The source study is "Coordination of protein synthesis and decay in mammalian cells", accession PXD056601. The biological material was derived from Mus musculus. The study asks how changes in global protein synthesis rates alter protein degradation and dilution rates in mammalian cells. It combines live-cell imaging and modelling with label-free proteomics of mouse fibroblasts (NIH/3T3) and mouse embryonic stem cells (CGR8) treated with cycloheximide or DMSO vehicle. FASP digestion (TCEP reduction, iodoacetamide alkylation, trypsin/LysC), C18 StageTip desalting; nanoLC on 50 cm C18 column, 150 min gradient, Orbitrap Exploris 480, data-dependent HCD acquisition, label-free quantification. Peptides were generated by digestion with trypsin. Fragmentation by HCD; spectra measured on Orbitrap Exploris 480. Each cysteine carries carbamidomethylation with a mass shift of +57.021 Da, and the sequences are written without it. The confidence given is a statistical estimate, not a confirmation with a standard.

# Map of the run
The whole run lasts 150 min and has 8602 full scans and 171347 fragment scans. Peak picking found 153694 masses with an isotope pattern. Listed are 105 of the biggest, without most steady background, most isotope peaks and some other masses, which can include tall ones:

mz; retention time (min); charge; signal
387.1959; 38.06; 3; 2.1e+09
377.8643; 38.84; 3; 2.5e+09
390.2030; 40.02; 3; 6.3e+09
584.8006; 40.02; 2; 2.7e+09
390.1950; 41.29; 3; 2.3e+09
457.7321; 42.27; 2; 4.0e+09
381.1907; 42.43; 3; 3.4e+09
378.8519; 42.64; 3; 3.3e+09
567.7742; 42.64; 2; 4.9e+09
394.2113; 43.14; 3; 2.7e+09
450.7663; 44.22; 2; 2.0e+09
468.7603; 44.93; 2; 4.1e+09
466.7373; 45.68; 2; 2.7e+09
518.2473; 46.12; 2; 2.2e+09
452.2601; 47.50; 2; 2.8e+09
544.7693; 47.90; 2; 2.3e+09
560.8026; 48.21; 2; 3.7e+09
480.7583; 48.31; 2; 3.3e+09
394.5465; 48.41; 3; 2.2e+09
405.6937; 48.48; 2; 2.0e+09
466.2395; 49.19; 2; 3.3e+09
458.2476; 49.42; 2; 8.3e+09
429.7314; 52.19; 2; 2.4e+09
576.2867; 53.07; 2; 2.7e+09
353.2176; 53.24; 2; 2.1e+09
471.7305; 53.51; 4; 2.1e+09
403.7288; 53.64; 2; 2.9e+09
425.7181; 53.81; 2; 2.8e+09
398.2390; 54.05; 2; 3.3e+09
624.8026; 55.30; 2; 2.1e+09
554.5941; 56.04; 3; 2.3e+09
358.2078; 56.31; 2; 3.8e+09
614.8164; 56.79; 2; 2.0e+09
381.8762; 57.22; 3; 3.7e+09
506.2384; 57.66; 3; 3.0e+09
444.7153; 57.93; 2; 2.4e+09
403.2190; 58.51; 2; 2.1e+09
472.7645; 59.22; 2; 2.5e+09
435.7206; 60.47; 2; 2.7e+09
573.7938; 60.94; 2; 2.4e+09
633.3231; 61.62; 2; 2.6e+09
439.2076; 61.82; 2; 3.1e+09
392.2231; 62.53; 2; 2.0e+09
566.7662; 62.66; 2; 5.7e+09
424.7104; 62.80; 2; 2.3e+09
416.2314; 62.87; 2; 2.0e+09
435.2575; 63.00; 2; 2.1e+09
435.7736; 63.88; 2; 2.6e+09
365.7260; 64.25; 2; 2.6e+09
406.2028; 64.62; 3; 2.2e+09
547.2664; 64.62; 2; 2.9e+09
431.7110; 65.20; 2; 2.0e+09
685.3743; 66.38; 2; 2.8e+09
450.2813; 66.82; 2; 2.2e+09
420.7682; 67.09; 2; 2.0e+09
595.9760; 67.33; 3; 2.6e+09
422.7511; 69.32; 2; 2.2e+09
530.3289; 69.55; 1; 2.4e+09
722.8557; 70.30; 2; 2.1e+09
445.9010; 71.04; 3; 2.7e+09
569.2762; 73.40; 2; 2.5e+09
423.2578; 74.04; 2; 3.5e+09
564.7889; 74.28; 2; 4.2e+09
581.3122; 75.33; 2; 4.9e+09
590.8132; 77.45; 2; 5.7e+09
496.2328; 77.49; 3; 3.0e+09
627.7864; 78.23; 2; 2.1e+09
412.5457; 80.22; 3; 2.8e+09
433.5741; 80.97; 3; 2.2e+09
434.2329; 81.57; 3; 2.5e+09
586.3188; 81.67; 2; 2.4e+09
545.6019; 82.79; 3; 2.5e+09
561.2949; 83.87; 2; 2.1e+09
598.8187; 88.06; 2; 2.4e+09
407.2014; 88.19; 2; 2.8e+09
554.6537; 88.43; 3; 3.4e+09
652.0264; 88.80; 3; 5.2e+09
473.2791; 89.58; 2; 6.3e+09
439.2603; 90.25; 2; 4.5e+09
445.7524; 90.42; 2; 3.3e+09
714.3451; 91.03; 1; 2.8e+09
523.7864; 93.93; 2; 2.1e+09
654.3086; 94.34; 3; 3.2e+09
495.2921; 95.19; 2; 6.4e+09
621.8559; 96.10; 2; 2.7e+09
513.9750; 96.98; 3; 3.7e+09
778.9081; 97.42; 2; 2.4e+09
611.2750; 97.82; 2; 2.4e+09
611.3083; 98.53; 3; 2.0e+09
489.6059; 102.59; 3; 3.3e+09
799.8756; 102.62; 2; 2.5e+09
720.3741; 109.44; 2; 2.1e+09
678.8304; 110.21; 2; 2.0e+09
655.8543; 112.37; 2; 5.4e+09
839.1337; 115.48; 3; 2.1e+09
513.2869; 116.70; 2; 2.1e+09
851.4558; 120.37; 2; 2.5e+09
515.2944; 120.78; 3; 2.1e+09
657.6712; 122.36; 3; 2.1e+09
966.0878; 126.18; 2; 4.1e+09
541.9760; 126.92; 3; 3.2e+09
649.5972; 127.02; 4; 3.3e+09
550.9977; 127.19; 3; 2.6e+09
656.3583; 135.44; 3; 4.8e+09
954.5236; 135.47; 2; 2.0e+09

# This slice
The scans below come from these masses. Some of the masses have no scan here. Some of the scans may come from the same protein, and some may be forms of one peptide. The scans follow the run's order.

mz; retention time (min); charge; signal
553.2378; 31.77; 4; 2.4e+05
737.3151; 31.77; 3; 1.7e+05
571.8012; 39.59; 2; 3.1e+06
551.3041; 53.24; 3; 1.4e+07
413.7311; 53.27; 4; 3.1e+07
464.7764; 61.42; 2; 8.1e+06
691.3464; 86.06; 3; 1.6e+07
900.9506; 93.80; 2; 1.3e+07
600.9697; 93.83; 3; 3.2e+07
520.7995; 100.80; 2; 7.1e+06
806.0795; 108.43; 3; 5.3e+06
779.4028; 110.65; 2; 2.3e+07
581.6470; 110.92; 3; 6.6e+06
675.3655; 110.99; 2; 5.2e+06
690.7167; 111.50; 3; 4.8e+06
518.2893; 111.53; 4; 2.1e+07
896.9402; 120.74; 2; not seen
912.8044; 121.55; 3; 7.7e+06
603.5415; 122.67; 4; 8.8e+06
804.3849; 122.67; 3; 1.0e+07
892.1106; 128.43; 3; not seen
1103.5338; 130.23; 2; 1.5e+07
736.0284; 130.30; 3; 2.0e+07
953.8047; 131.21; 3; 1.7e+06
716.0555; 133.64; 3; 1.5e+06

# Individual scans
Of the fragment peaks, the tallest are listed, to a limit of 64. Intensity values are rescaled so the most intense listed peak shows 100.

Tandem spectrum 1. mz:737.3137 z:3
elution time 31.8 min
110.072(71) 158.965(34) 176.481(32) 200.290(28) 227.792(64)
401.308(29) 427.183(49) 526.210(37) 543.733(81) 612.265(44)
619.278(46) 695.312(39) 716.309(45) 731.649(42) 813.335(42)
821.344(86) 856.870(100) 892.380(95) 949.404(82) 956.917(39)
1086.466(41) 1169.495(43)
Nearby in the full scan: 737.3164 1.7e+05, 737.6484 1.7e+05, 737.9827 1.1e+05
Candidates:
1. [Gln->pyro-Glu]-QSVEASGHHAHHQSDNSNER (confidence 0.99)
Source protein: DDB1- and CUL4-associated factor 6 (Dcaf6, Q9DC22)
Peak assignments: 110.07 -> Imm-H; 427.18 -> b4; 543.73 -> y9++; 612.27 -> y10++; 619.28 -> y5; 695.31 -> b13++; 716.31 -> y12++; 731.65 -> precursor-NH3+++; 813.34 -> y14++; 821.34 -> y7; 856.87 -> y15++; 892.38 -> y16++; 949.40 -> y8; 956.92 -> y17++; 1086.47 -> y9

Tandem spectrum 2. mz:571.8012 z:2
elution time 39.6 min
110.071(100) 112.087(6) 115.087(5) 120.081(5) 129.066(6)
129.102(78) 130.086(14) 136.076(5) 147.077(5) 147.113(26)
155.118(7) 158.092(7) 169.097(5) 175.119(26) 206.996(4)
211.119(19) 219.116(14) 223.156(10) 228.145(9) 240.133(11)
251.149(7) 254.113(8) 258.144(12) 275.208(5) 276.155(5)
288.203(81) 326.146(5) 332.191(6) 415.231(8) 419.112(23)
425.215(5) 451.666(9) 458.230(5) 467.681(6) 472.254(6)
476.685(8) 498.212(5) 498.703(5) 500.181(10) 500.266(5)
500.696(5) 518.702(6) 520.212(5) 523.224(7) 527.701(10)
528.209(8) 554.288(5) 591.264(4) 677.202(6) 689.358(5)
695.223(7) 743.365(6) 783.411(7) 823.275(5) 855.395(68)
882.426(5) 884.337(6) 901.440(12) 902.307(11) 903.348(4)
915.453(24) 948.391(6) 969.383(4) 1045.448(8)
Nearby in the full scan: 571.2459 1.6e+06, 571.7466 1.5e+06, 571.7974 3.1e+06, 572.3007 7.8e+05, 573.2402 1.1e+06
Candidates:
1. ARPETNADLR (confidence 0.90)
Source protein: Nectin-2 (Nectin2, P32507)
Peak assignments: 112.09 -> Imm-R-NH3; 158.09 -> y1-NH3; 175.12 -> y1; 211.12 -> b2-NH3; 228.15 -> b2; 288.20 -> y2; 458.23 -> y8++; 689.36 -> y6; 855.40 -> b8; 915.45 -> y8

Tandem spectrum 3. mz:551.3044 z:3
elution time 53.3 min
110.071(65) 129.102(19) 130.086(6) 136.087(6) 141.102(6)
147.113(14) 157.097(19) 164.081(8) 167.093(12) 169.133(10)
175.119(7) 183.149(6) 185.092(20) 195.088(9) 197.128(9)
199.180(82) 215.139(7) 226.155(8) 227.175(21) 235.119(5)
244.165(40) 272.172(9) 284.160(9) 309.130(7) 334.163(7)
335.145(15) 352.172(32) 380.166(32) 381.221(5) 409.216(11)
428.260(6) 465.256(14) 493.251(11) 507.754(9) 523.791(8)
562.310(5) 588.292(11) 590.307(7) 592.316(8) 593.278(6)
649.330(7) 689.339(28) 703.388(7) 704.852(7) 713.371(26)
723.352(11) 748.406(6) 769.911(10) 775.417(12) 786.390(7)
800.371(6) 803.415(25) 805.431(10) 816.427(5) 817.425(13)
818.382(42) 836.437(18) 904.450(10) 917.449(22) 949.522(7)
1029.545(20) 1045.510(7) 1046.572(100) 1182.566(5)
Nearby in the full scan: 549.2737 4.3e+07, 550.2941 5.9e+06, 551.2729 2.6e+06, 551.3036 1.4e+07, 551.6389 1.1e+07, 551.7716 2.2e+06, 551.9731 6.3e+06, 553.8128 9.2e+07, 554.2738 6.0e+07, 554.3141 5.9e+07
Candidates:
1. LLANGHPILNNNHPK (confidence 0.99)
Source protein: Ceramide synthase 2 (Cers2, Q924Z4)
Peak assignments: 110.07 -> Imm-H; 129.10 -> y1-H2O; 130.09 -> y1-NH3; 147.11 -> y1; 167.09 -> GH-CO internal; 195.09 -> GH internal; 199.18 -> a2; 226.16 -> y2-H2O; 227.18 -> b2; 235.12 -> HP internal; 244.17 -> y2; 309.13 -> NGH internal; 380.17 -> ANGH internal; 381.22 -> y3; 523.79 -> y9++; 592.32 -> y10++; 703.39 -> b7; 704.85 -> y13-NH3++; 713.37 -> y13++; 723.35 -> y6; 769.91 -> y14++; 836.44 -> y7; 949.52 -> y8; 1029.55 -> y9-NH3; 1046.57 -> y9

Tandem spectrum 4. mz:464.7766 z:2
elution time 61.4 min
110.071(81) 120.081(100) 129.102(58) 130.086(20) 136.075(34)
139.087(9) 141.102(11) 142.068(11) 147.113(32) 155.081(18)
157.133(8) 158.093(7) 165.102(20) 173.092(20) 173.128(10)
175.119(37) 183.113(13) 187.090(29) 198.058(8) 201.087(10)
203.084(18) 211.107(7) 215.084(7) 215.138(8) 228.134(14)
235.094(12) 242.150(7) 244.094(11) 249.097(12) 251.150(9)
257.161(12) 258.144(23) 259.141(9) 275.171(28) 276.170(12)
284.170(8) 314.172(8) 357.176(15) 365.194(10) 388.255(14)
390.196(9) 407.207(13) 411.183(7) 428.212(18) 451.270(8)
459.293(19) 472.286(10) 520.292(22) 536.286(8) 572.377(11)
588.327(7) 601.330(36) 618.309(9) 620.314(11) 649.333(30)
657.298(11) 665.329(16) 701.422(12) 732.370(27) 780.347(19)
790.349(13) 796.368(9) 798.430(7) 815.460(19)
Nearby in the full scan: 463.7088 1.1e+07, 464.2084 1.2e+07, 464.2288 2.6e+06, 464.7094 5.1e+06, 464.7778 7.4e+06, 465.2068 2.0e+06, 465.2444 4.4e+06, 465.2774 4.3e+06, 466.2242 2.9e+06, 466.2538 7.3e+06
Candidates:
1. INELAIQK (confidence 0.99)
Source protein: Phosphatidylinositol 4,5-bisphosphate 3-kinase catalytic subunit beta isoform (Pik3cb, Q8BTI9)
Peak assignments: 129.10 -> y1-H2O; 130.09 -> y1-NH3; 147.11 -> y1; 211.11 -> b2-NH3; 228.13 -> b2; 257.16 -> y2-H2O; 258.14 -> y2-NH3; 275.17 -> y2; 357.18 -> b3; 388.26 -> y3; 459.29 -> y4; 572.38 -> y5; 701.42 -> y6; 798.43 -> y7-NH3; 815.46 -> y7

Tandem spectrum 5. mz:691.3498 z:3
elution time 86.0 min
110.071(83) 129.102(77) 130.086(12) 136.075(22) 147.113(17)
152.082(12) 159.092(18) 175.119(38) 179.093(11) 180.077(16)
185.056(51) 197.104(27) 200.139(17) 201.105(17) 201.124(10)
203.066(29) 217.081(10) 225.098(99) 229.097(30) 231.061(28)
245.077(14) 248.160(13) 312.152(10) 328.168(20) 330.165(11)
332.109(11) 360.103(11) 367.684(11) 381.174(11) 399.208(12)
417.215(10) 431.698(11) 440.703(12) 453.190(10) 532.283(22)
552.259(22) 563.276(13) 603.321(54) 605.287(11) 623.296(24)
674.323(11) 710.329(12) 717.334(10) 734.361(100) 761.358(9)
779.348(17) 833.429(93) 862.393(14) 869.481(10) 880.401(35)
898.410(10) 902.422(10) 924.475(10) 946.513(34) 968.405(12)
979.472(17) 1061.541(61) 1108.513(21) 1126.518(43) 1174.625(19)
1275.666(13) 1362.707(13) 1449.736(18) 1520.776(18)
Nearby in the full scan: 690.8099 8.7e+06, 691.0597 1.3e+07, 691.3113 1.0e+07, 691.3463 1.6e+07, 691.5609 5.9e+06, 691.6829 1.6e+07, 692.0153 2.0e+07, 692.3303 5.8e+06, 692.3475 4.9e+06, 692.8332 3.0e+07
Candidates:
1. HSPMVASSTLDIVMANKDR (confidence 0.99)
Source protein: Ribonucleoside-diphosphate reductase large subunit (Rrm1, P07742)
Peak assignments: 110.07 -> Imm-H; 175.12 -> y1; 197.10 -> a2; 225.10 -> b2; 312.15 -> b6++; 328.17 -> PMV internal; 330.17 -> TLD internal; 367.68 -> y6++; 399.21 -> PMVA internal; 417.22 -> y7++; 440.70 -> b9-H2O++; 453.19 -> b4; 532.28 -> y4; 552.26 -> b5; 603.32 -> y5; 605.29 -> b6-H2O; 623.30 -> b6; 710.33 -> b7; 717.33 -> y6-NH3; 734.36 -> y6; 779.35 -> b8-H2O; 833.43 -> y7; 880.40 -> b9-H2O; 898.41 -> b9; 924.48 -> y17++; 946.51 -> y8; 1061.54 -> y9; 1108.51 -> b11-H2O; 1126.52 -> b11; 1174.63 -> y10; 1275.67 -> y11; 1362.71 -> y12; 1449.74 -> y13; 1520.78 -> y14

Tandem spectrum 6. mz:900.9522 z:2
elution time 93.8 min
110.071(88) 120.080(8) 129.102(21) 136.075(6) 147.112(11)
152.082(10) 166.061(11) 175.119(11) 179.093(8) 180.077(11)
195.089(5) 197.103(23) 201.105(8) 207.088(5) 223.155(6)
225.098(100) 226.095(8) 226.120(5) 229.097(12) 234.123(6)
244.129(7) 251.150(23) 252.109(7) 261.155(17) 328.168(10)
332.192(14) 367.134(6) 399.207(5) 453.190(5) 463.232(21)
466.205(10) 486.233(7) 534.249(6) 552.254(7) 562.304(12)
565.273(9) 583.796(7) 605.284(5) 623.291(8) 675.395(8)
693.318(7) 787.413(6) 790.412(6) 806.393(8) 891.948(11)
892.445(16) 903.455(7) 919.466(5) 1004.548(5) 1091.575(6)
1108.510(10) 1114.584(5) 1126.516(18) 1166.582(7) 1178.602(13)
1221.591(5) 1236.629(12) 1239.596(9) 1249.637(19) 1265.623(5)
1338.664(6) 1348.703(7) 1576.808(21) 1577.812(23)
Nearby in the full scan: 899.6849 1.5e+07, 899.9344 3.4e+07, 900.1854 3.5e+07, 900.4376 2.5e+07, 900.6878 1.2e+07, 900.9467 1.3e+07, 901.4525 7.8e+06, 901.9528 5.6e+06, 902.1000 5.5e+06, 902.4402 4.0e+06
Relative to scan 5, the neutral mass is about 271.14 Da lighter. Recurring here: that scan's b2, b4, b5, b6 and b11. Moved by the same mass: that scan's y5 to 332.19 (y3 here), y6 to 463.23 (y4 here), y7 to 562.30 (y5 here), y9 to 790.41 (y7 here), y11 to 1004.55 (y9 here).
Candidates:
1. HSPMVASSTLDIVMANK (confidence 0.99)
Source protein: Ribonucleoside-diphosphate reductase large subunit (Rrm1, P07742)
Peak assignments: 110.07 -> Imm-H; 129.10 -> y1-H2O; 147.11 -> y1; 197.10 -> a2; 207.09 -> b2-H2O; 225.10 -> b2; 244.13 -> y2-NH3; 261.16 -> y2; 328.17 -> PMV internal; 332.19 -> y3; 399.21 -> PMVA internal; 453.19 -> b4; 463.23 -> y4; 534.25 -> b5-H2O; 552.25 -> b5; 562.30 -> y5; 605.28 -> b6-H2O; 623.29 -> b6; 675.40 -> y6; 790.41 -> y7; 891.95 -> precursor-H2O++; 892.45 -> precursor-NH3++; 1004.55 -> y9; 1091.58 -> y10; 1108.51 -> b11-H2O; 1126.52 -> b11; 1178.60 -> y11; 1221.59 -> b12-H2O; 1239.60 -> b12; 1249.64 -> y12; 1338.66 -> b13; 1348.70 -> y13; 1576.81 -> y15; 1577.81 -> y15 isotope

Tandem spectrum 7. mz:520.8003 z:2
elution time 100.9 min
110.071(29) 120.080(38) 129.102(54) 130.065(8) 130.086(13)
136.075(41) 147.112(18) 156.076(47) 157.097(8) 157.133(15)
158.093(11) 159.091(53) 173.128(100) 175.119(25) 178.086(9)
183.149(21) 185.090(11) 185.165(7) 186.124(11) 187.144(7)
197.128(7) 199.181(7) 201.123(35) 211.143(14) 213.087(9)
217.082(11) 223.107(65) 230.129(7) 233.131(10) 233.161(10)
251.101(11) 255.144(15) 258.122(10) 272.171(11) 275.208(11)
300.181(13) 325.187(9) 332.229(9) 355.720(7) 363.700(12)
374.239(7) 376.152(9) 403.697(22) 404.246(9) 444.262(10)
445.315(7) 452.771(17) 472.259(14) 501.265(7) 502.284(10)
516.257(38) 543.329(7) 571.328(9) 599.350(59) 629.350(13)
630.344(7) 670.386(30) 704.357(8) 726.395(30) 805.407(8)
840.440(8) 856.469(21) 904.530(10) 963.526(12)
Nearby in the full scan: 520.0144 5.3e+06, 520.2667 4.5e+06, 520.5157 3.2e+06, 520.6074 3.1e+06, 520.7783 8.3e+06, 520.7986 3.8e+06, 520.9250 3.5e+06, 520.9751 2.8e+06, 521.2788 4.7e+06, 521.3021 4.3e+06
Candidates:
1. LAWAPLVDR (confidence 0.90)
Source protein: Major facilitator superfamily domain-containing protein 3 (Mfsd3, Q5U419)
Peak assignments: 157.13 -> a2; 158.09 -> y1-NH3; 159.09 -> Imm-W; 175.12 -> y1; 300.18 -> y5++; 599.35 -> y5; 670.39 -> y6; 856.47 -> y7

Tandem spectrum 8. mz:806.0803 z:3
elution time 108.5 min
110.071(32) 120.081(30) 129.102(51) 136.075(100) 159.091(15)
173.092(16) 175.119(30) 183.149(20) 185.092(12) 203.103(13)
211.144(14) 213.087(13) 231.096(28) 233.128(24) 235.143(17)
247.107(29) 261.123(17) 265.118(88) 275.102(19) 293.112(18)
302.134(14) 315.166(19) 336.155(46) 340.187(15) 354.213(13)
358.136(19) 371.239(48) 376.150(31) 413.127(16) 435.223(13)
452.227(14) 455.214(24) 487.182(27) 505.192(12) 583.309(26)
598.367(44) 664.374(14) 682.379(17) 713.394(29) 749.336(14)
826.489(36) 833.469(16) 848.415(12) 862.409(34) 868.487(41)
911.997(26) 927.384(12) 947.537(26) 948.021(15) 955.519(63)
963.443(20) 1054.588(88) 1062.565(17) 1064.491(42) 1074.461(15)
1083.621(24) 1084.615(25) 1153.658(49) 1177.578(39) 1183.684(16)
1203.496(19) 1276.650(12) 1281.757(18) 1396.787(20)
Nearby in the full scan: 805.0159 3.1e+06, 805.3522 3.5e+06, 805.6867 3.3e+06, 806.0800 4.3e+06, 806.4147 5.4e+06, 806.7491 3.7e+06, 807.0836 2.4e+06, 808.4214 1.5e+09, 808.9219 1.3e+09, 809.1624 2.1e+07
Candidates:
1. EYTEASPLEDKVVELDNIPVR (confidence 0.99)
Source protein: Intermembrane lipid transfer protein VPS13A (Vps13a, Q5H8C4)
Peak assignments: 136.08 -> Imm-Y; 175.12 -> y1; 183.15 -> PL-CO internal; 185.09 -> SP internal; 203.10 -> TE-CO internal; 211.14 -> PL internal; 213.09 -> TE-H2O internal; 231.10 -> TE internal; 265.12 -> a2; 275.10 -> b2-H2O; 293.11 -> b2; 302.13 -> TEA internal; 340.19 -> PLE internal; 354.21 -> y3-NH3; 371.24 -> y3; 376.15 -> b3-H2O; 455.21 -> PLED internal; 505.19 -> b4-H2O; 583.31 -> PLEDK internal; 598.37 -> y5; 682.38 -> PLEDKV internal; 713.39 -> y6; 868.49 -> y15++; 912.00 -> y16++; 955.52 -> y8; 1054.59 -> y9; 1062.57 -> y19++; 1153.66 -> y10; 1281.76 -> y11; 1396.79 -> y12

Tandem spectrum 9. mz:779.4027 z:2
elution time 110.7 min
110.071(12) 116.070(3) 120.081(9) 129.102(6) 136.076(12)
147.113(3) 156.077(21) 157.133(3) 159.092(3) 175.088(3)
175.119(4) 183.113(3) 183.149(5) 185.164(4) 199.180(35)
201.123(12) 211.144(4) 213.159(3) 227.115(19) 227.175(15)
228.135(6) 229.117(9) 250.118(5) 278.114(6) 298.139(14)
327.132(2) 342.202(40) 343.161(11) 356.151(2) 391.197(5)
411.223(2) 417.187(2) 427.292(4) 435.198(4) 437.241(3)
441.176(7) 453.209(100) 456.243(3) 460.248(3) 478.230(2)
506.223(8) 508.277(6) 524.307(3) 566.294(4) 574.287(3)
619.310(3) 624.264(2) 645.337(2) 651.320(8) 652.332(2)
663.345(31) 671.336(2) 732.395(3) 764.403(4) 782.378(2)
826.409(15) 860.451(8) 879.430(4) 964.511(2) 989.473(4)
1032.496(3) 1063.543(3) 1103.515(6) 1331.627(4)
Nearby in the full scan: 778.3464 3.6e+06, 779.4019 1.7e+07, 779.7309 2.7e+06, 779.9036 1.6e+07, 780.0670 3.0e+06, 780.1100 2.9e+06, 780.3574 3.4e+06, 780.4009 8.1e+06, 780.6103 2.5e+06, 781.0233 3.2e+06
Candidates:
1. IIDINYYPIPEAH (confidence 0.99)
Source protein: Ribonucleoside-diphosphate reductase large subunit (Rrm1, P07742)
Peak assignments: 110.07 -> Imm-H; 136.08 -> Imm-Y; 156.08 -> y1; 183.15 -> PI-CO internal; 199.18 -> a2; 201.12 -> ID-CO internal; 211.14 -> PI internal; 227.12 -> y2; 227.18 -> b2; 228.14 -> IN internal; 229.12 -> ID internal; 250.12 -> NY-CO internal; 278.11 -> NY internal; 298.14 -> PEA internal; 327.13 -> YY internal; 342.20 -> b3; 343.16 -> DIN internal; 391.20 -> INY internal; 411.22 -> IPEA internal; 435.20 -> y4-H2O; 437.24 -> PIPE internal; 441.18 -> NYY internal; 453.21 -> y4; 456.24 -> IDIN internal; 506.22 -> DINY internal; 508.28 -> PIPEA internal; 566.29 -> y5; 645.34 -> y6-H2O; 663.35 -> y6; 732.40 -> b6; 826.41 -> y7; 989.47 -> y8; 1103.52 -> y9; 1331.63 -> y11

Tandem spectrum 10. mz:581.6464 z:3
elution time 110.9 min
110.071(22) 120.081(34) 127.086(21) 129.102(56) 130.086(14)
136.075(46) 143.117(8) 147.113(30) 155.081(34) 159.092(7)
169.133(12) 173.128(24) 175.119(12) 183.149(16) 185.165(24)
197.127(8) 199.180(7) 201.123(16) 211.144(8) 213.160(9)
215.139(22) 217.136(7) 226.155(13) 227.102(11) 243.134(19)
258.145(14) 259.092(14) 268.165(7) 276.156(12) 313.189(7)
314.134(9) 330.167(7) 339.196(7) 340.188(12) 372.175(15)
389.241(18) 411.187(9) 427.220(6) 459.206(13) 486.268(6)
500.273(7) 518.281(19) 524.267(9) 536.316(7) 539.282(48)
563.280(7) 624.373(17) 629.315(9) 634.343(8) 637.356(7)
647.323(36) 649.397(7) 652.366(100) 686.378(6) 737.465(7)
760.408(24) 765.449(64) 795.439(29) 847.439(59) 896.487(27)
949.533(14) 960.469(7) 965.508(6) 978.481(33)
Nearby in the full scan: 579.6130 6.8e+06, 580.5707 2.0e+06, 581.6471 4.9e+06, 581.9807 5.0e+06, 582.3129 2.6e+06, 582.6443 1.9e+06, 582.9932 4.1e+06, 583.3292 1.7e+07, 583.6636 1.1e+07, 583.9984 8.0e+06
Candidates:
1. KPSPEILMSLEELEK (confidence 0.99)
Source protein: Intermembrane lipid transfer protein VPS13A (Vps13a, Q5H8C4)
Peak assignments: 129.10 -> y1-H2O; 130.09 -> y1-NH3; 147.11 -> y1; 173.13 -> SL-CO internal; 201.12 -> SL internal; 215.14 -> EI-CO internal; 226.16 -> b2; 227.10 -> PE internal; 243.13 -> EI internal; 258.15 -> y2-H2O; 259.09 -> EE internal; 276.16 -> y2; 313.19 -> b3; 314.13 -> SPE internal; 330.17 -> SLE internal; 340.19 -> PEI internal; 372.18 -> LEE internal; 389.24 -> y3; 411.19 -> PSPE internal; 427.22 -> SPEI internal; 459.21 -> SLEE internal; 500.27 -> y4-H2O; 518.28 -> y4; 524.27 -> PSPEI internal; 539.28 -> b5; 624.37 -> a6; 629.32 -> y5-H2O; 637.36 -> PSPEIL internal; 647.32 -> y5; 652.37 -> b6; 760.41 -> y6; 765.45 -> b7; 847.44 -> y7; 896.49 -> b8; 960.47 -> y8-H2O; 965.51 -> b9-H2O; 978.48 -> y8

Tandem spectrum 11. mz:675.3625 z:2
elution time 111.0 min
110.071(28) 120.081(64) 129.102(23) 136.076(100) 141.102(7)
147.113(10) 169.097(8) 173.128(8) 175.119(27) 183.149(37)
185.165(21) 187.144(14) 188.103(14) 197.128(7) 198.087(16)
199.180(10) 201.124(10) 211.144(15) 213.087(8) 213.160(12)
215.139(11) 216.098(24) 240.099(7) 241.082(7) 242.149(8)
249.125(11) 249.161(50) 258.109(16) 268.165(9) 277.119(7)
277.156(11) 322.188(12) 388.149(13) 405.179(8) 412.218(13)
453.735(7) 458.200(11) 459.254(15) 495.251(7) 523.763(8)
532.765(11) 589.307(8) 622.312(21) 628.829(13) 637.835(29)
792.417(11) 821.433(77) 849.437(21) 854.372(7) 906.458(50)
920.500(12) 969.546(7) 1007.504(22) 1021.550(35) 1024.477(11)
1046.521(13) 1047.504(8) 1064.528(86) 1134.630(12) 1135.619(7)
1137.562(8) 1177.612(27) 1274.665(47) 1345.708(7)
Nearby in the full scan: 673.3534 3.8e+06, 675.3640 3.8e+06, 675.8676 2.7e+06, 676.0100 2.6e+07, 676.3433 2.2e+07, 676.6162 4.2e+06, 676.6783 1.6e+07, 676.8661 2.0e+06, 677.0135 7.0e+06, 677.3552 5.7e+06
Candidates:
1. NTITVPASFMLR (confidence 0.90)
Source protein: DDB1- and CUL4-associated factor 6 (Dcaf6, Q9DC22)
Peak assignments: 120.08 -> Imm-F; 175.12 -> y1; 188.10 -> a2; 198.09 -> b2-H2O; 216.10 -> b2; 268.17 -> VPA internal; 412.22 -> b4-H2O; 821.43 -> y7; 920.50 -> y8; 1021.55 -> y9; 1134.63 -> y10
Probable co-eluting peptide: YLQEFAPLGTGGGLYHFR [z=3] - 277.16 -> b2; 322.19 -> y2; 622.31 -> y4; 792.42 -> y6; 849.44 -> y7; 906.46 -> y8; 1007.50 -> y9; 1064.53 -> y10; 1177.61 -> y11; 1274.67 -> y12; 1345.71 -> y13

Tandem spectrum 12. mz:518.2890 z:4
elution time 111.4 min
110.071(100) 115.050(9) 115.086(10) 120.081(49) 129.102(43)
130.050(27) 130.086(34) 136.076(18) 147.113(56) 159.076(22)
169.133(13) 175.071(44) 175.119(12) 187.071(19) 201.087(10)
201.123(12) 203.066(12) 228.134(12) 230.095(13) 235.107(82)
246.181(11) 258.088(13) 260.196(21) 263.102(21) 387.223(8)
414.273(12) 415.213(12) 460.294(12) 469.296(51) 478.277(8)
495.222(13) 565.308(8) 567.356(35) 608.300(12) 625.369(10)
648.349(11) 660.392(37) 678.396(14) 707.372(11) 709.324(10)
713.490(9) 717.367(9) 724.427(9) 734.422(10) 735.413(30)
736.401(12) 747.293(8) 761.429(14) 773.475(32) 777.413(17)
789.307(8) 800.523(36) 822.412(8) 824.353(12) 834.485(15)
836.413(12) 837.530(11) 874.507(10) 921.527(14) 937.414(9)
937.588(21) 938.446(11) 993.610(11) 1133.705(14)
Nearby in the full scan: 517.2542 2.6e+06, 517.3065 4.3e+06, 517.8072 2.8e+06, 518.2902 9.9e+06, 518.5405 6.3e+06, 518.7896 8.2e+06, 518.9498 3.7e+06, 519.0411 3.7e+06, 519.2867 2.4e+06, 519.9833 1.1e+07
Candidates:
1. DSEQHGGLIPVHSLNLLLK (confidence 0.90)
Source protein: Intermembrane lipid transfer protein VPS13A (Vps13a, Q5H8C4)
Peak assignments: 110.07 -> Imm-H; 129.10 -> y1-H2O; 130.09 -> y1-NH3; 147.11 -> y1; 175.07 -> a2; 203.07 -> b2; 228.13 -> GGL internal; 260.20 -> y2; 460.29 -> y8-H2O++; 469.30 -> y8++; 567.36 -> y10++; 648.35 -> PVHSLN internal; 713.49 -> y6; 800.52 -> y7; 824.35 -> b8; 937.59 -> y8; 1133.71 -> y10

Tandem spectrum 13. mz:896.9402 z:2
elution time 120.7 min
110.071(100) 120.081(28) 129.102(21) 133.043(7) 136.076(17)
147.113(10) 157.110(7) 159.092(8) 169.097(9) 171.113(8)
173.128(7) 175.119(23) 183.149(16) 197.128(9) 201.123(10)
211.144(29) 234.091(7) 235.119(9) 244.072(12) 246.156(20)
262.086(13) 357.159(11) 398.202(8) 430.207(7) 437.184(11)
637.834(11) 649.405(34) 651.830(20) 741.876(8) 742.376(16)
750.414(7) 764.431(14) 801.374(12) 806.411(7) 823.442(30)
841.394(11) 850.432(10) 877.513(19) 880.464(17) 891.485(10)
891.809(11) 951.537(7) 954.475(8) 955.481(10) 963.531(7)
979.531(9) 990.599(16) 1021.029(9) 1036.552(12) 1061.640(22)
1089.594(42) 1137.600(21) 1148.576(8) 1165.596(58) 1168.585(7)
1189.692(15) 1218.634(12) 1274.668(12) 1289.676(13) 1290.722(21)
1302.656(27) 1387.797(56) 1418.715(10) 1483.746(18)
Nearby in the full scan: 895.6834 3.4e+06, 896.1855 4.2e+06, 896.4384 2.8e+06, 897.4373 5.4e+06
Candidates:
1. CTIEAEPLEIIYDAR (confidence 0.99)
Source protein: Intermembrane lipid transfer protein VPS13A (Vps13a, Q5H8C4)
Peak assignments: 133.04 -> a1; 136.08 -> Imm-Y; 157.11 -> y1-H2O; 175.12 -> y1; 234.09 -> a2; 244.07 -> b2-H2O; 246.16 -> y2; 262.09 -> b2; 357.16 -> b3-H2O; 750.41 -> y6; 1089.59 -> y9; 1218.63 -> y10; 1289.68 -> y11; 1418.72 -> y12

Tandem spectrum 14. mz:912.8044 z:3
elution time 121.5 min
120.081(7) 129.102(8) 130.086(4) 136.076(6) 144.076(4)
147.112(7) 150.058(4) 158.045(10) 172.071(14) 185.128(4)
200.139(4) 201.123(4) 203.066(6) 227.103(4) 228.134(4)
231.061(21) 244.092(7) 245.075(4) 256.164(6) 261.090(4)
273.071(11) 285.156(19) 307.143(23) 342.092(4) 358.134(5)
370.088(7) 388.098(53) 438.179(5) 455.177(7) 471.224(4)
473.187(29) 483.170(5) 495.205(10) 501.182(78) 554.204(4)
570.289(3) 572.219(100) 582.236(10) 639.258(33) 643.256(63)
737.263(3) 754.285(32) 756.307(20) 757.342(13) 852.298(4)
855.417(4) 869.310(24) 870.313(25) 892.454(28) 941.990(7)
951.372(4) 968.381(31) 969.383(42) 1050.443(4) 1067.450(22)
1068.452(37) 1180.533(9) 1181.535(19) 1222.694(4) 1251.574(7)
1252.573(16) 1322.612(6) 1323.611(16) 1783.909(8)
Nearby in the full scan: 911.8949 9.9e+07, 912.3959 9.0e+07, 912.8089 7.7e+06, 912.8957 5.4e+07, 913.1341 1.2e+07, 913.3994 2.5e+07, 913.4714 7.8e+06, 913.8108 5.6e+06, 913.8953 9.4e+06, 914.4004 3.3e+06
Candidates:
1. NGIVNENIVPEGYDFVFRPISASAK (confidence 0.90)
Source protein: Intermembrane lipid transfer protein VPS13A (Vps13a, Q5H8C4)
Peak assignments: 120.08 -> Imm-F; 129.10 -> y1-H2O; 130.09 -> y1-NH3; 136.08 -> Imm-Y; 144.08 -> a2; 147.11 -> y1; 172.07 -> b2; 200.14 -> y2-H2O; 201.12 -> y2-NH3; 285.16 -> b3; 892.45 -> y16++; 941.99 -> y17++; 1222.69 -> y11; 1783.91 -> y16

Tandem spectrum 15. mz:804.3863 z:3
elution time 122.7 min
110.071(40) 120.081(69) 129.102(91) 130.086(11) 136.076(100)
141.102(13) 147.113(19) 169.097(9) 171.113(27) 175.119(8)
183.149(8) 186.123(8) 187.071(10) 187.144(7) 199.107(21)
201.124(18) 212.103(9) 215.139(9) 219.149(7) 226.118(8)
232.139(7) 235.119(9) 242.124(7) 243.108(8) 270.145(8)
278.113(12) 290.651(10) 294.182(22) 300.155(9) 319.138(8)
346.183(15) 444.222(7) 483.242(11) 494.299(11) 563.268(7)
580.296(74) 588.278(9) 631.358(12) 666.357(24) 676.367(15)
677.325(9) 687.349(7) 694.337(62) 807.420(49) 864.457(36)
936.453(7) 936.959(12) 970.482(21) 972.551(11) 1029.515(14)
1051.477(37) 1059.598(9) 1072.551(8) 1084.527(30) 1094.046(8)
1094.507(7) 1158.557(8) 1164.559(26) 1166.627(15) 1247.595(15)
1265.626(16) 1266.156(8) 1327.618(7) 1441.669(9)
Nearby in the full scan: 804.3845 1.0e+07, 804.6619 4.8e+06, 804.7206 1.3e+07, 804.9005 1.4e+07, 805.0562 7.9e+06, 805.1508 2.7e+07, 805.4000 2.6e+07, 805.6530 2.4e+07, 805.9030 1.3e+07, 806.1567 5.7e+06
Candidates:
1. KVFSDVMEDLYNYINPHNGR (confidence 0.99)
Source protein: Ribonucleoside-diphosphate reductase large subunit (Rrm1, P07742)
Peak assignments: 110.07 -> Imm-H; 120.08 -> Imm-F; 136.08 -> Imm-Y; 175.12 -> y1; 212.10 -> NP internal; 232.14 -> y2; 235.12 -> PH internal; 242.12 -> y4++; 278.11 -> YN internal; 290.65 -> y5++; 346.18 -> y3; 483.24 -> y4; 563.27 -> y5-NH3; 580.30 -> y5; 676.37 -> b6; 694.34 -> y6; 936.45 -> b8; 970.48 -> y8; 1051.48 -> b9; 1084.53 -> y9; 1164.56 -> b10; 1247.60 -> y10; 1327.62 -> b11; 1441.67 -> b12
Probable co-eluting peptide: TPAGNFVTLEEGKGDLEEYGHDLLHTVFK [z=4] - 147.11 -> y1; 199.11 -> b2; 270.15 -> b3; 294.18 -> y2; 494.30 -> y4; 588.28 -> b6; 631.36 -> y5; 687.35 -> b7; 972.55 -> y8; 1166.63 -> y10

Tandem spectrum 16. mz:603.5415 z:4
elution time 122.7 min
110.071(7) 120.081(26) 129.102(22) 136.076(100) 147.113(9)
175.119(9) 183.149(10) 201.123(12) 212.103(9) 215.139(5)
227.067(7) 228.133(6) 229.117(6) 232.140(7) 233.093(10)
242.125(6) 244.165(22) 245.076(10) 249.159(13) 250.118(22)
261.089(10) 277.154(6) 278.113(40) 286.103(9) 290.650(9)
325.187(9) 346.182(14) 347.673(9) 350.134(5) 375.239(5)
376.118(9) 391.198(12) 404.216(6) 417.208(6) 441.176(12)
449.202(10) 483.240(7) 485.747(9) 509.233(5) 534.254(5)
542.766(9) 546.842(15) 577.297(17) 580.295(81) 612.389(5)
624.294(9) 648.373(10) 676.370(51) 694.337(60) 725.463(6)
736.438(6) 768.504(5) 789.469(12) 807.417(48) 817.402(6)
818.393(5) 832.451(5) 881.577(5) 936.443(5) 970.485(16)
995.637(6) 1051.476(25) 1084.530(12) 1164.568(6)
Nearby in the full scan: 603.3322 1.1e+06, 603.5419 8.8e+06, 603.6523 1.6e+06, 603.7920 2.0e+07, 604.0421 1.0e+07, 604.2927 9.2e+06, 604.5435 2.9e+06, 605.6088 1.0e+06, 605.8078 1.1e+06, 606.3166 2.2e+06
Same neutral mass as scan 15, at another charge and at about the same time. Recurring here: that scan's y3, y4, y4++, y5, y5++, y6, y8 and y9.
Candidates:
1. KVFSDVMEDLYNYINPHNGR (confidence 0.99)
Source protein: Ribonucleoside-diphosphate reductase large subunit (Rrm1, P07742)
Peak assignments: 110.07 -> Imm-H; 120.08 -> Imm-F; 136.08 -> Imm-Y; 175.12 -> y1; 201.12 -> DL-CO internal; 212.10 -> NP internal; 227.07 -> ED-H2O internal; 228.13 -> IN internal; 229.12 -> DL internal; 232.14 -> y2; 242.13 -> y4++; 245.08 -> ED internal; 249.16 -> LY-CO internal; 250.12 -> YN-CO internal; 261.09 -> ME internal; 277.15 -> LY internal; 278.11 -> YN internal; 290.65 -> y5++; 325.19 -> INP internal; 346.18 -> y3; 347.67 -> y6++; 350.13 -> FSD internal; 375.24 -> b3; 376.12 -> MED internal; 391.20 -> LYN internal; 404.22 -> y7++; 441.18 -> YNY internal; 449.20 -> VFSD internal; 483.24 -> y4; 485.75 -> y8++; 534.25 -> y9-NH3++; 542.77 -> y9++; 577.30 -> b5; 580.30 -> y5; 624.29 -> y10++; 648.37 -> a6; 676.37 -> b6; 694.34 -> y6; 936.44 -> b8; 970.49 -> y8; 1051.48 -> b9; 1084.53 -> y9; 1164.57 -> b10

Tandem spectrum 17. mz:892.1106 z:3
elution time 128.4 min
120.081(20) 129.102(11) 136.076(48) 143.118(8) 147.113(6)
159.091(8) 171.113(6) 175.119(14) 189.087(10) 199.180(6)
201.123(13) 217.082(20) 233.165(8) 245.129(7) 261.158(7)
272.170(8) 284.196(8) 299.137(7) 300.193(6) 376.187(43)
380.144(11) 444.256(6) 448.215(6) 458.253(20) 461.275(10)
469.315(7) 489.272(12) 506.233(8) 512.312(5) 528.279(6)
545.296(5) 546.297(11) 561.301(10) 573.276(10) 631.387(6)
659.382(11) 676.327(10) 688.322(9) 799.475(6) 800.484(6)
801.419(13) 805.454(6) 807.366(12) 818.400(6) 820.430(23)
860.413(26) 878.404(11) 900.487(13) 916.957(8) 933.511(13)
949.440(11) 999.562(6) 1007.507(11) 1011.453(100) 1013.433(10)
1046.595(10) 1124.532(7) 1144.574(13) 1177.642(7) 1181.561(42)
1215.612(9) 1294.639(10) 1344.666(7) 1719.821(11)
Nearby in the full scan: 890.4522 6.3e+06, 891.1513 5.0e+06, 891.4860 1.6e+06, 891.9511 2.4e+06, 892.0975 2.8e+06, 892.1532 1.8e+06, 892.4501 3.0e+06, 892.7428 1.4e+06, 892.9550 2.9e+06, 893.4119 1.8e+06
Candidates:
1. SEYYSIVLPFMEAHSDLFSPSVR (confidence 0.90)
Source protein: N-lysine methyltransferase SETD6 (Setd6, Q9CWY3)
Peak assignments: 120.08 -> Imm-F; 136.08 -> Imm-Y; 175.12 -> y1; 189.09 -> a2; 217.08 -> b2; 300.19 -> SIV internal; 380.14 -> b3; 528.28 -> y5-NH3; 545.30 -> y5; 805.45 -> y7; 860.41 -> y15++; 916.96 -> y16++; 1007.51 -> y9; 1144.57 -> y10; 1215.61 -> y11; 1344.67 -> y12; 1719.82 -> y15
Probable co-eluting peptide: IFDLIGLPPEDDWPR [z=2] - 261.16 -> b2; 272.17 -> y2; 376.19 -> b3; 458.25 -> y3; 489.27 -> b4; 573.28 -> y4; 1011.45 -> y8; 1124.53 -> y9; 1181.56 -> y10; 1294.64 -> y11

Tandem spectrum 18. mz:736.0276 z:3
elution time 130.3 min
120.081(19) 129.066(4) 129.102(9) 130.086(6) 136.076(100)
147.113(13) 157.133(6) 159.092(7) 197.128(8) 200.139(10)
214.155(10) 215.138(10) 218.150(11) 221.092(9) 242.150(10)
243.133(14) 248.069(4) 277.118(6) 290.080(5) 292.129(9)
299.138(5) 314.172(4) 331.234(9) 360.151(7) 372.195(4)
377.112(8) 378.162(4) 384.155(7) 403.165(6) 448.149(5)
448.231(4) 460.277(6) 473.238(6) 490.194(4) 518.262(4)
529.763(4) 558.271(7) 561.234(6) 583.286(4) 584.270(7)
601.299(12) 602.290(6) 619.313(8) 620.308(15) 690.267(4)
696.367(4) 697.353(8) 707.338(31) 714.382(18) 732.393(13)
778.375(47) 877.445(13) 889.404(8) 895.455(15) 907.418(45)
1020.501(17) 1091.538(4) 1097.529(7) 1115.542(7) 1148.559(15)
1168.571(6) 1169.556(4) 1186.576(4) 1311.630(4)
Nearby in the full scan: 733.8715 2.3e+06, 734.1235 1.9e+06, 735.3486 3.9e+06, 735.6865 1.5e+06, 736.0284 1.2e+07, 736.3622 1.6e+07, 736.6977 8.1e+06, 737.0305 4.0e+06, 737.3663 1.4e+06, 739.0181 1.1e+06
Candidates:
1. QIFETIYYGALEASCELAK (confidence 0.99)
Source protein: Ribonucleoside-diphosphate reductase large subunit (Rrm1, P07742)
Peak assignments: 120.08 -> Imm-F; 129.07 -> GA internal; 129.10 -> y1-H2O; 130.09 -> y1-NH3; 136.08 -> Imm-Y; 147.11 -> y1; 197.13 -> TI-H2O internal; 200.14 -> y2-H2O; 214.16 -> a2; 215.14 -> TI internal; 218.15 -> y2; 221.09 -> YG internal; 242.15 -> b2; 243.13 -> LE internal; 248.07 -> SC internal; 277.12 -> FE internal; 290.08 -> CE internal; 292.13 -> YGA internal; 314.17 -> ALE internal; 331.23 -> y3; 372.20 -> b3-NH3; 377.11 -> SCE internal; 384.16 -> YYG internal; 403.17 -> CEL internal; 448.15 -> EASC internal; 460.28 -> y4; 490.19 -> SCEL internal; 518.26 -> b4; 601.30 -> b5-H2O; 619.31 -> b5; 620.31 -> y5; 707.34 -> y6; 714.38 -> b6-H2O; 732.39 -> b6; 778.38 -> y7; 877.45 -> b7-H2O; 889.40 -> y8-H2O; 895.46 -> b7; 907.42 -> y8; 1020.50 -> y9; 1091.54 -> y10; 1097.53 -> b9-H2O; 1115.54 -> b9; 1148.56 -> y11; 1168.57 -> b10-H2O; 1169.56 -> b10-NH3; 1186.58 -> b10; 1311.63 -> y12

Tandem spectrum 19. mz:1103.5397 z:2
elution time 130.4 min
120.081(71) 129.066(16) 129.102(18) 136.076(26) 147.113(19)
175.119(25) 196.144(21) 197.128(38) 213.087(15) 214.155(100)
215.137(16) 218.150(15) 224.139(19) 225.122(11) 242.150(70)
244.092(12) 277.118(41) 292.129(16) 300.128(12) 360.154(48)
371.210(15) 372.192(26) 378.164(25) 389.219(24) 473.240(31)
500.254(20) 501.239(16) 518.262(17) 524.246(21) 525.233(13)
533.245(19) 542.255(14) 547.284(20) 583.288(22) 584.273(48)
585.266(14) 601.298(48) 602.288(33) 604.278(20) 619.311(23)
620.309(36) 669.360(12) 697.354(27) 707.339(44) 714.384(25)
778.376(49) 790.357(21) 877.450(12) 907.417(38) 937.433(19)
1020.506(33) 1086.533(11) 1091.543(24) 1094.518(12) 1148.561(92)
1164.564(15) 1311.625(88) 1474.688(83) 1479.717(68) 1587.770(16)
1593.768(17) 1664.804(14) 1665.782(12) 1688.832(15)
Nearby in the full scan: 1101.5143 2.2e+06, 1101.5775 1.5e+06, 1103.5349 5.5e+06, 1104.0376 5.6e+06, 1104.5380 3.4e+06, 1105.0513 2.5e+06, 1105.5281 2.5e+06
The same neutral mass as scan 18, at another charge and at about the same time. The peaks in common include that scan's y5, y6, y7, y8, y9, y10, y11 and y12.
Candidates:
1. QIFETIYYGALEASCELAK (confidence 0.99)
Source protein: Ribonucleoside-diphosphate reductase large subunit (Rrm1, P07742)
Peak assignments: 120.08 -> Imm-F; 129.07 -> GA internal; 129.10 -> y1-H2O; 136.08 -> Imm-Y; 147.11 -> y1; 214.16 -> a2; 218.15 -> y2; 224.14 -> b2-H2O; 225.12 -> b2-NH3; 242.15 -> b2; 277.12 -> FE internal; 292.13 -> YGA internal; 360.15 -> FET-H2O internal; 371.21 -> b3-H2O; 372.19 -> b3-NH3; 378.16 -> FET internal; 389.22 -> b3; 500.25 -> b4-H2O; 501.24 -> b4-NH3; 518.26 -> b4; 601.30 -> b5-H2O; 602.29 -> b5-NH3; 619.31 -> b5; 620.31 -> y5; 707.34 -> y6; 714.38 -> b6-H2O; 778.38 -> y7; 877.45 -> b7-H2O; 907.42 -> y8; 1020.51 -> y9; 1091.54 -> y10; 1148.56 -> y11; 1311.63 -> y12; 1474.69 -> y13; 1587.77 -> y14; 1688.83 -> y15

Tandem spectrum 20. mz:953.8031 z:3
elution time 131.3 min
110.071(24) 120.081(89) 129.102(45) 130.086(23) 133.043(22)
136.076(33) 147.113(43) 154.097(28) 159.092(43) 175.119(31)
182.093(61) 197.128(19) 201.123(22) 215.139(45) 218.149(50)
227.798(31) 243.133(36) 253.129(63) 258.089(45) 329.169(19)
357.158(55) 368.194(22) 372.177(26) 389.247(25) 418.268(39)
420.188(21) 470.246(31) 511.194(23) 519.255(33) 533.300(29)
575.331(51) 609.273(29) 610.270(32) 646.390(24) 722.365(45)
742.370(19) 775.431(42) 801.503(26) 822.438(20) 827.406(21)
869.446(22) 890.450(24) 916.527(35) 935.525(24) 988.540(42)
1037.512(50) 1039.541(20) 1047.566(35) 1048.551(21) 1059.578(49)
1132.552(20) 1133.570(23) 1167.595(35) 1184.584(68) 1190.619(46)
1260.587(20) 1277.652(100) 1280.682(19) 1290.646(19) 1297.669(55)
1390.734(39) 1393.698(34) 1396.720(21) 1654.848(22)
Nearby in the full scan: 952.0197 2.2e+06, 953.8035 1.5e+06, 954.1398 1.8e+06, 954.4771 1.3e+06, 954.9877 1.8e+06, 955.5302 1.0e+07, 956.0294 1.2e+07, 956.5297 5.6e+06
Candidates:
1. EILDRDPLSQLCENEMDLIWTLR (confidence 0.99)
Source protein: Phosphatidylinositol 4,5-bisphosphate 3-kinase catalytic subunit beta isoform (Pik3cb, Q8BTI9)
Peak assignments: 133.04 -> Imm-C(cam); 159.09 -> Imm-W; 175.12 -> y1; 215.14 -> a2; 243.13 -> b2; 389.25 -> y3; 575.33 -> y4; 742.37 -> b6; 801.50 -> y6; 916.53 -> y7; 1039.54 -> b9; 1047.57 -> y8; 1167.60 -> b10; 1280.68 -> b11; 1290.65 -> y10

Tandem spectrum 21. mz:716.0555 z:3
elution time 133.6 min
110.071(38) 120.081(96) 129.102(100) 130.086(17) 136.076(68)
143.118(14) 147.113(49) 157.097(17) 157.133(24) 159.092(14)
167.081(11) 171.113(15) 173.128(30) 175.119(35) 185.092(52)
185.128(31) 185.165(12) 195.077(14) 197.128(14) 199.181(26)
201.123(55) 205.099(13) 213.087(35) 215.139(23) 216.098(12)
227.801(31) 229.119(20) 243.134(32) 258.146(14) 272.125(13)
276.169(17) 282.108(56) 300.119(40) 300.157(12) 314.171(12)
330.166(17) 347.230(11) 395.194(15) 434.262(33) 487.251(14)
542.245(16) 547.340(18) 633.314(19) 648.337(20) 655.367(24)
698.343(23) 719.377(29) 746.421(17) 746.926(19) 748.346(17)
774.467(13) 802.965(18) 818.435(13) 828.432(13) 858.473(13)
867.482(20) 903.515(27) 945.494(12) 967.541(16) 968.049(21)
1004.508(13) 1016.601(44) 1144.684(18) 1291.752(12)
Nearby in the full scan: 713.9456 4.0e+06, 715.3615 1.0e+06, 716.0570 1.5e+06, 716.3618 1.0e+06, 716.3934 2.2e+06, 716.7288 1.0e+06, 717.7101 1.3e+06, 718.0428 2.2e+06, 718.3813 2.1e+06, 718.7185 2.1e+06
Candidates:
1. DPSLELAEFKLENIISSLK (confidence 0.99)
Source protein: Intermembrane lipid transfer protein VPS13A (Vps13a, Q5H8C4)
Peak assignments: 120.08 -> Imm-F; 129.10 -> y1-H2O; 130.09 -> y1-NH3; 147.11 -> y1; 157.13 -> LA-CO internal; 173.13 -> SL-CO internal; 185.09 -> a2; 185.13 -> LA internal; 195.08 -> b2-H2O; 201.12 -> SL internal; 213.09 -> b2; 215.14 -> LE-CO internal; 243.13 -> LE internal; 272.13 -> a3; 276.17 -> FK internal; 282.11 -> b3-H2O; 300.12 -> b3; 314.17 -> ELA internal; 330.17 -> SLE internal; 347.23 -> y3; 395.19 -> b4-H2O; 434.26 -> y4; 542.25 -> b5; 547.34 -> y5; 746.42 -> y13++; 746.93 -> y13++ isotope; 774.47 -> y7; 802.97 -> y14++; 858.47 -> y15-H2O++; 867.48 -> y15++; 903.52 -> y8; 967.54 -> y17++; 968.05 -> y17++ isotope; 1016.60 -> y9; 1144.68 -> y10; 1291.75 -> y11

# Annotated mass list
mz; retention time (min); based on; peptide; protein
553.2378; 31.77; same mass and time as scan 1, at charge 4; [Gln->pyro-Glu]-QSVEASGHHAHHQSDNSNER; Dcaf6
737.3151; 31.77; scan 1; [Gln->pyro-Glu]-QSVEASGHHAHHQSDNSNER; Dcaf6
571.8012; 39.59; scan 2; ARPETNADLR; Nectin2
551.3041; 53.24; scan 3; LLANGHPILNNNHPK; Cers2
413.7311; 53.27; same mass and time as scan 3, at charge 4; LLANGHPILNNNHPK; Cers2
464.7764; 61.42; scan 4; INELAIQK; Pik3cb
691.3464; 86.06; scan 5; HSPMVASSTLDIVMANKDR; Rrm1
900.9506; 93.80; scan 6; HSPMVASSTLDIVMANK; Rrm1
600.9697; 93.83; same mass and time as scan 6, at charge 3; HSPMVASSTLDIVMANK; Rrm1
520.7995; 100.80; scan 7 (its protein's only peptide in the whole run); LAWAPLVDR; Mfsd3 (rests on one peptide)
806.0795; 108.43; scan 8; EYTEASPLEDKVVELDNIPVR; Vps13a
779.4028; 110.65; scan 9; IIDINYYPIPEAH; Rrm1
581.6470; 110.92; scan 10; KPSPEILMSLEELEK; Vps13a
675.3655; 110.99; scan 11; NTITVPASFMLR; Dcaf6
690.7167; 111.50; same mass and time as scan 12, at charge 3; DSEQHGGLIPVHSLNLLLK; Vps13a
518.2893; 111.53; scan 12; DSEQHGGLIPVHSLNLLLK; Vps13a
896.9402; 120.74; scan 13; CTIEAEPLEIIYDAR; Vps13a
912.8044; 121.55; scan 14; NGIVNENIVPEGYDFVFRPISASAK; Vps13a
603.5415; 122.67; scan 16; KVFSDVMEDLYNYINPHNGR; Rrm1
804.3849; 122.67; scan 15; KVFSDVMEDLYNYINPHNGR; Rrm1
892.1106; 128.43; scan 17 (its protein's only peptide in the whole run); SEYYSIVLPFMEAHSDLFSPSVR; Setd6 (rests on one peptide)
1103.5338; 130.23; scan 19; QIFETIYYGALEASCELAK; Rrm1
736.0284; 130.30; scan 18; QIFETIYYGALEASCELAK; Rrm1
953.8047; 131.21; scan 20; EILDRDPLSQLCENEMDLIWTLR; Pik3cb
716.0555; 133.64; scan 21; DPSLELAEFKLENIISSLK; Vps13a

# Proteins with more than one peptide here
- Scans 1 and 11: 2 peptides of DDB1- and CUL4-associated factor 6 (Dcaf6, Q9DC22). These scans cover residues 445-464 and 834-845 of its 876 residues.
- Scans 4 and 20: 2 peptides of Phosphatidylinositol 4,5-bisphosphate 3-kinase catalytic subunit beta isoform (Pik3cb, Q8BTI9). These scans cover residues 217-224 and 534-556 of its 1064 residues.
- Scans 5, 6, 9, 15, 16, 18 and 19: 5 peptides of Ribonucleoside-diphosphate reductase large subunit (Rrm1, P07742). These scans cover residues 92-130, 480-492 and 530-548 of its 792 residues.
- Scans 8, 10, 12, 13, 14 and 21: 6 peptides of Intermembrane lipid transfer protein VPS13A (Vps13a, Q5H8C4). These scans cover residues 237-261, 377-391, 580-594, 1416-1434, 2576-2596 and 2783-2801 of its 3166 residues.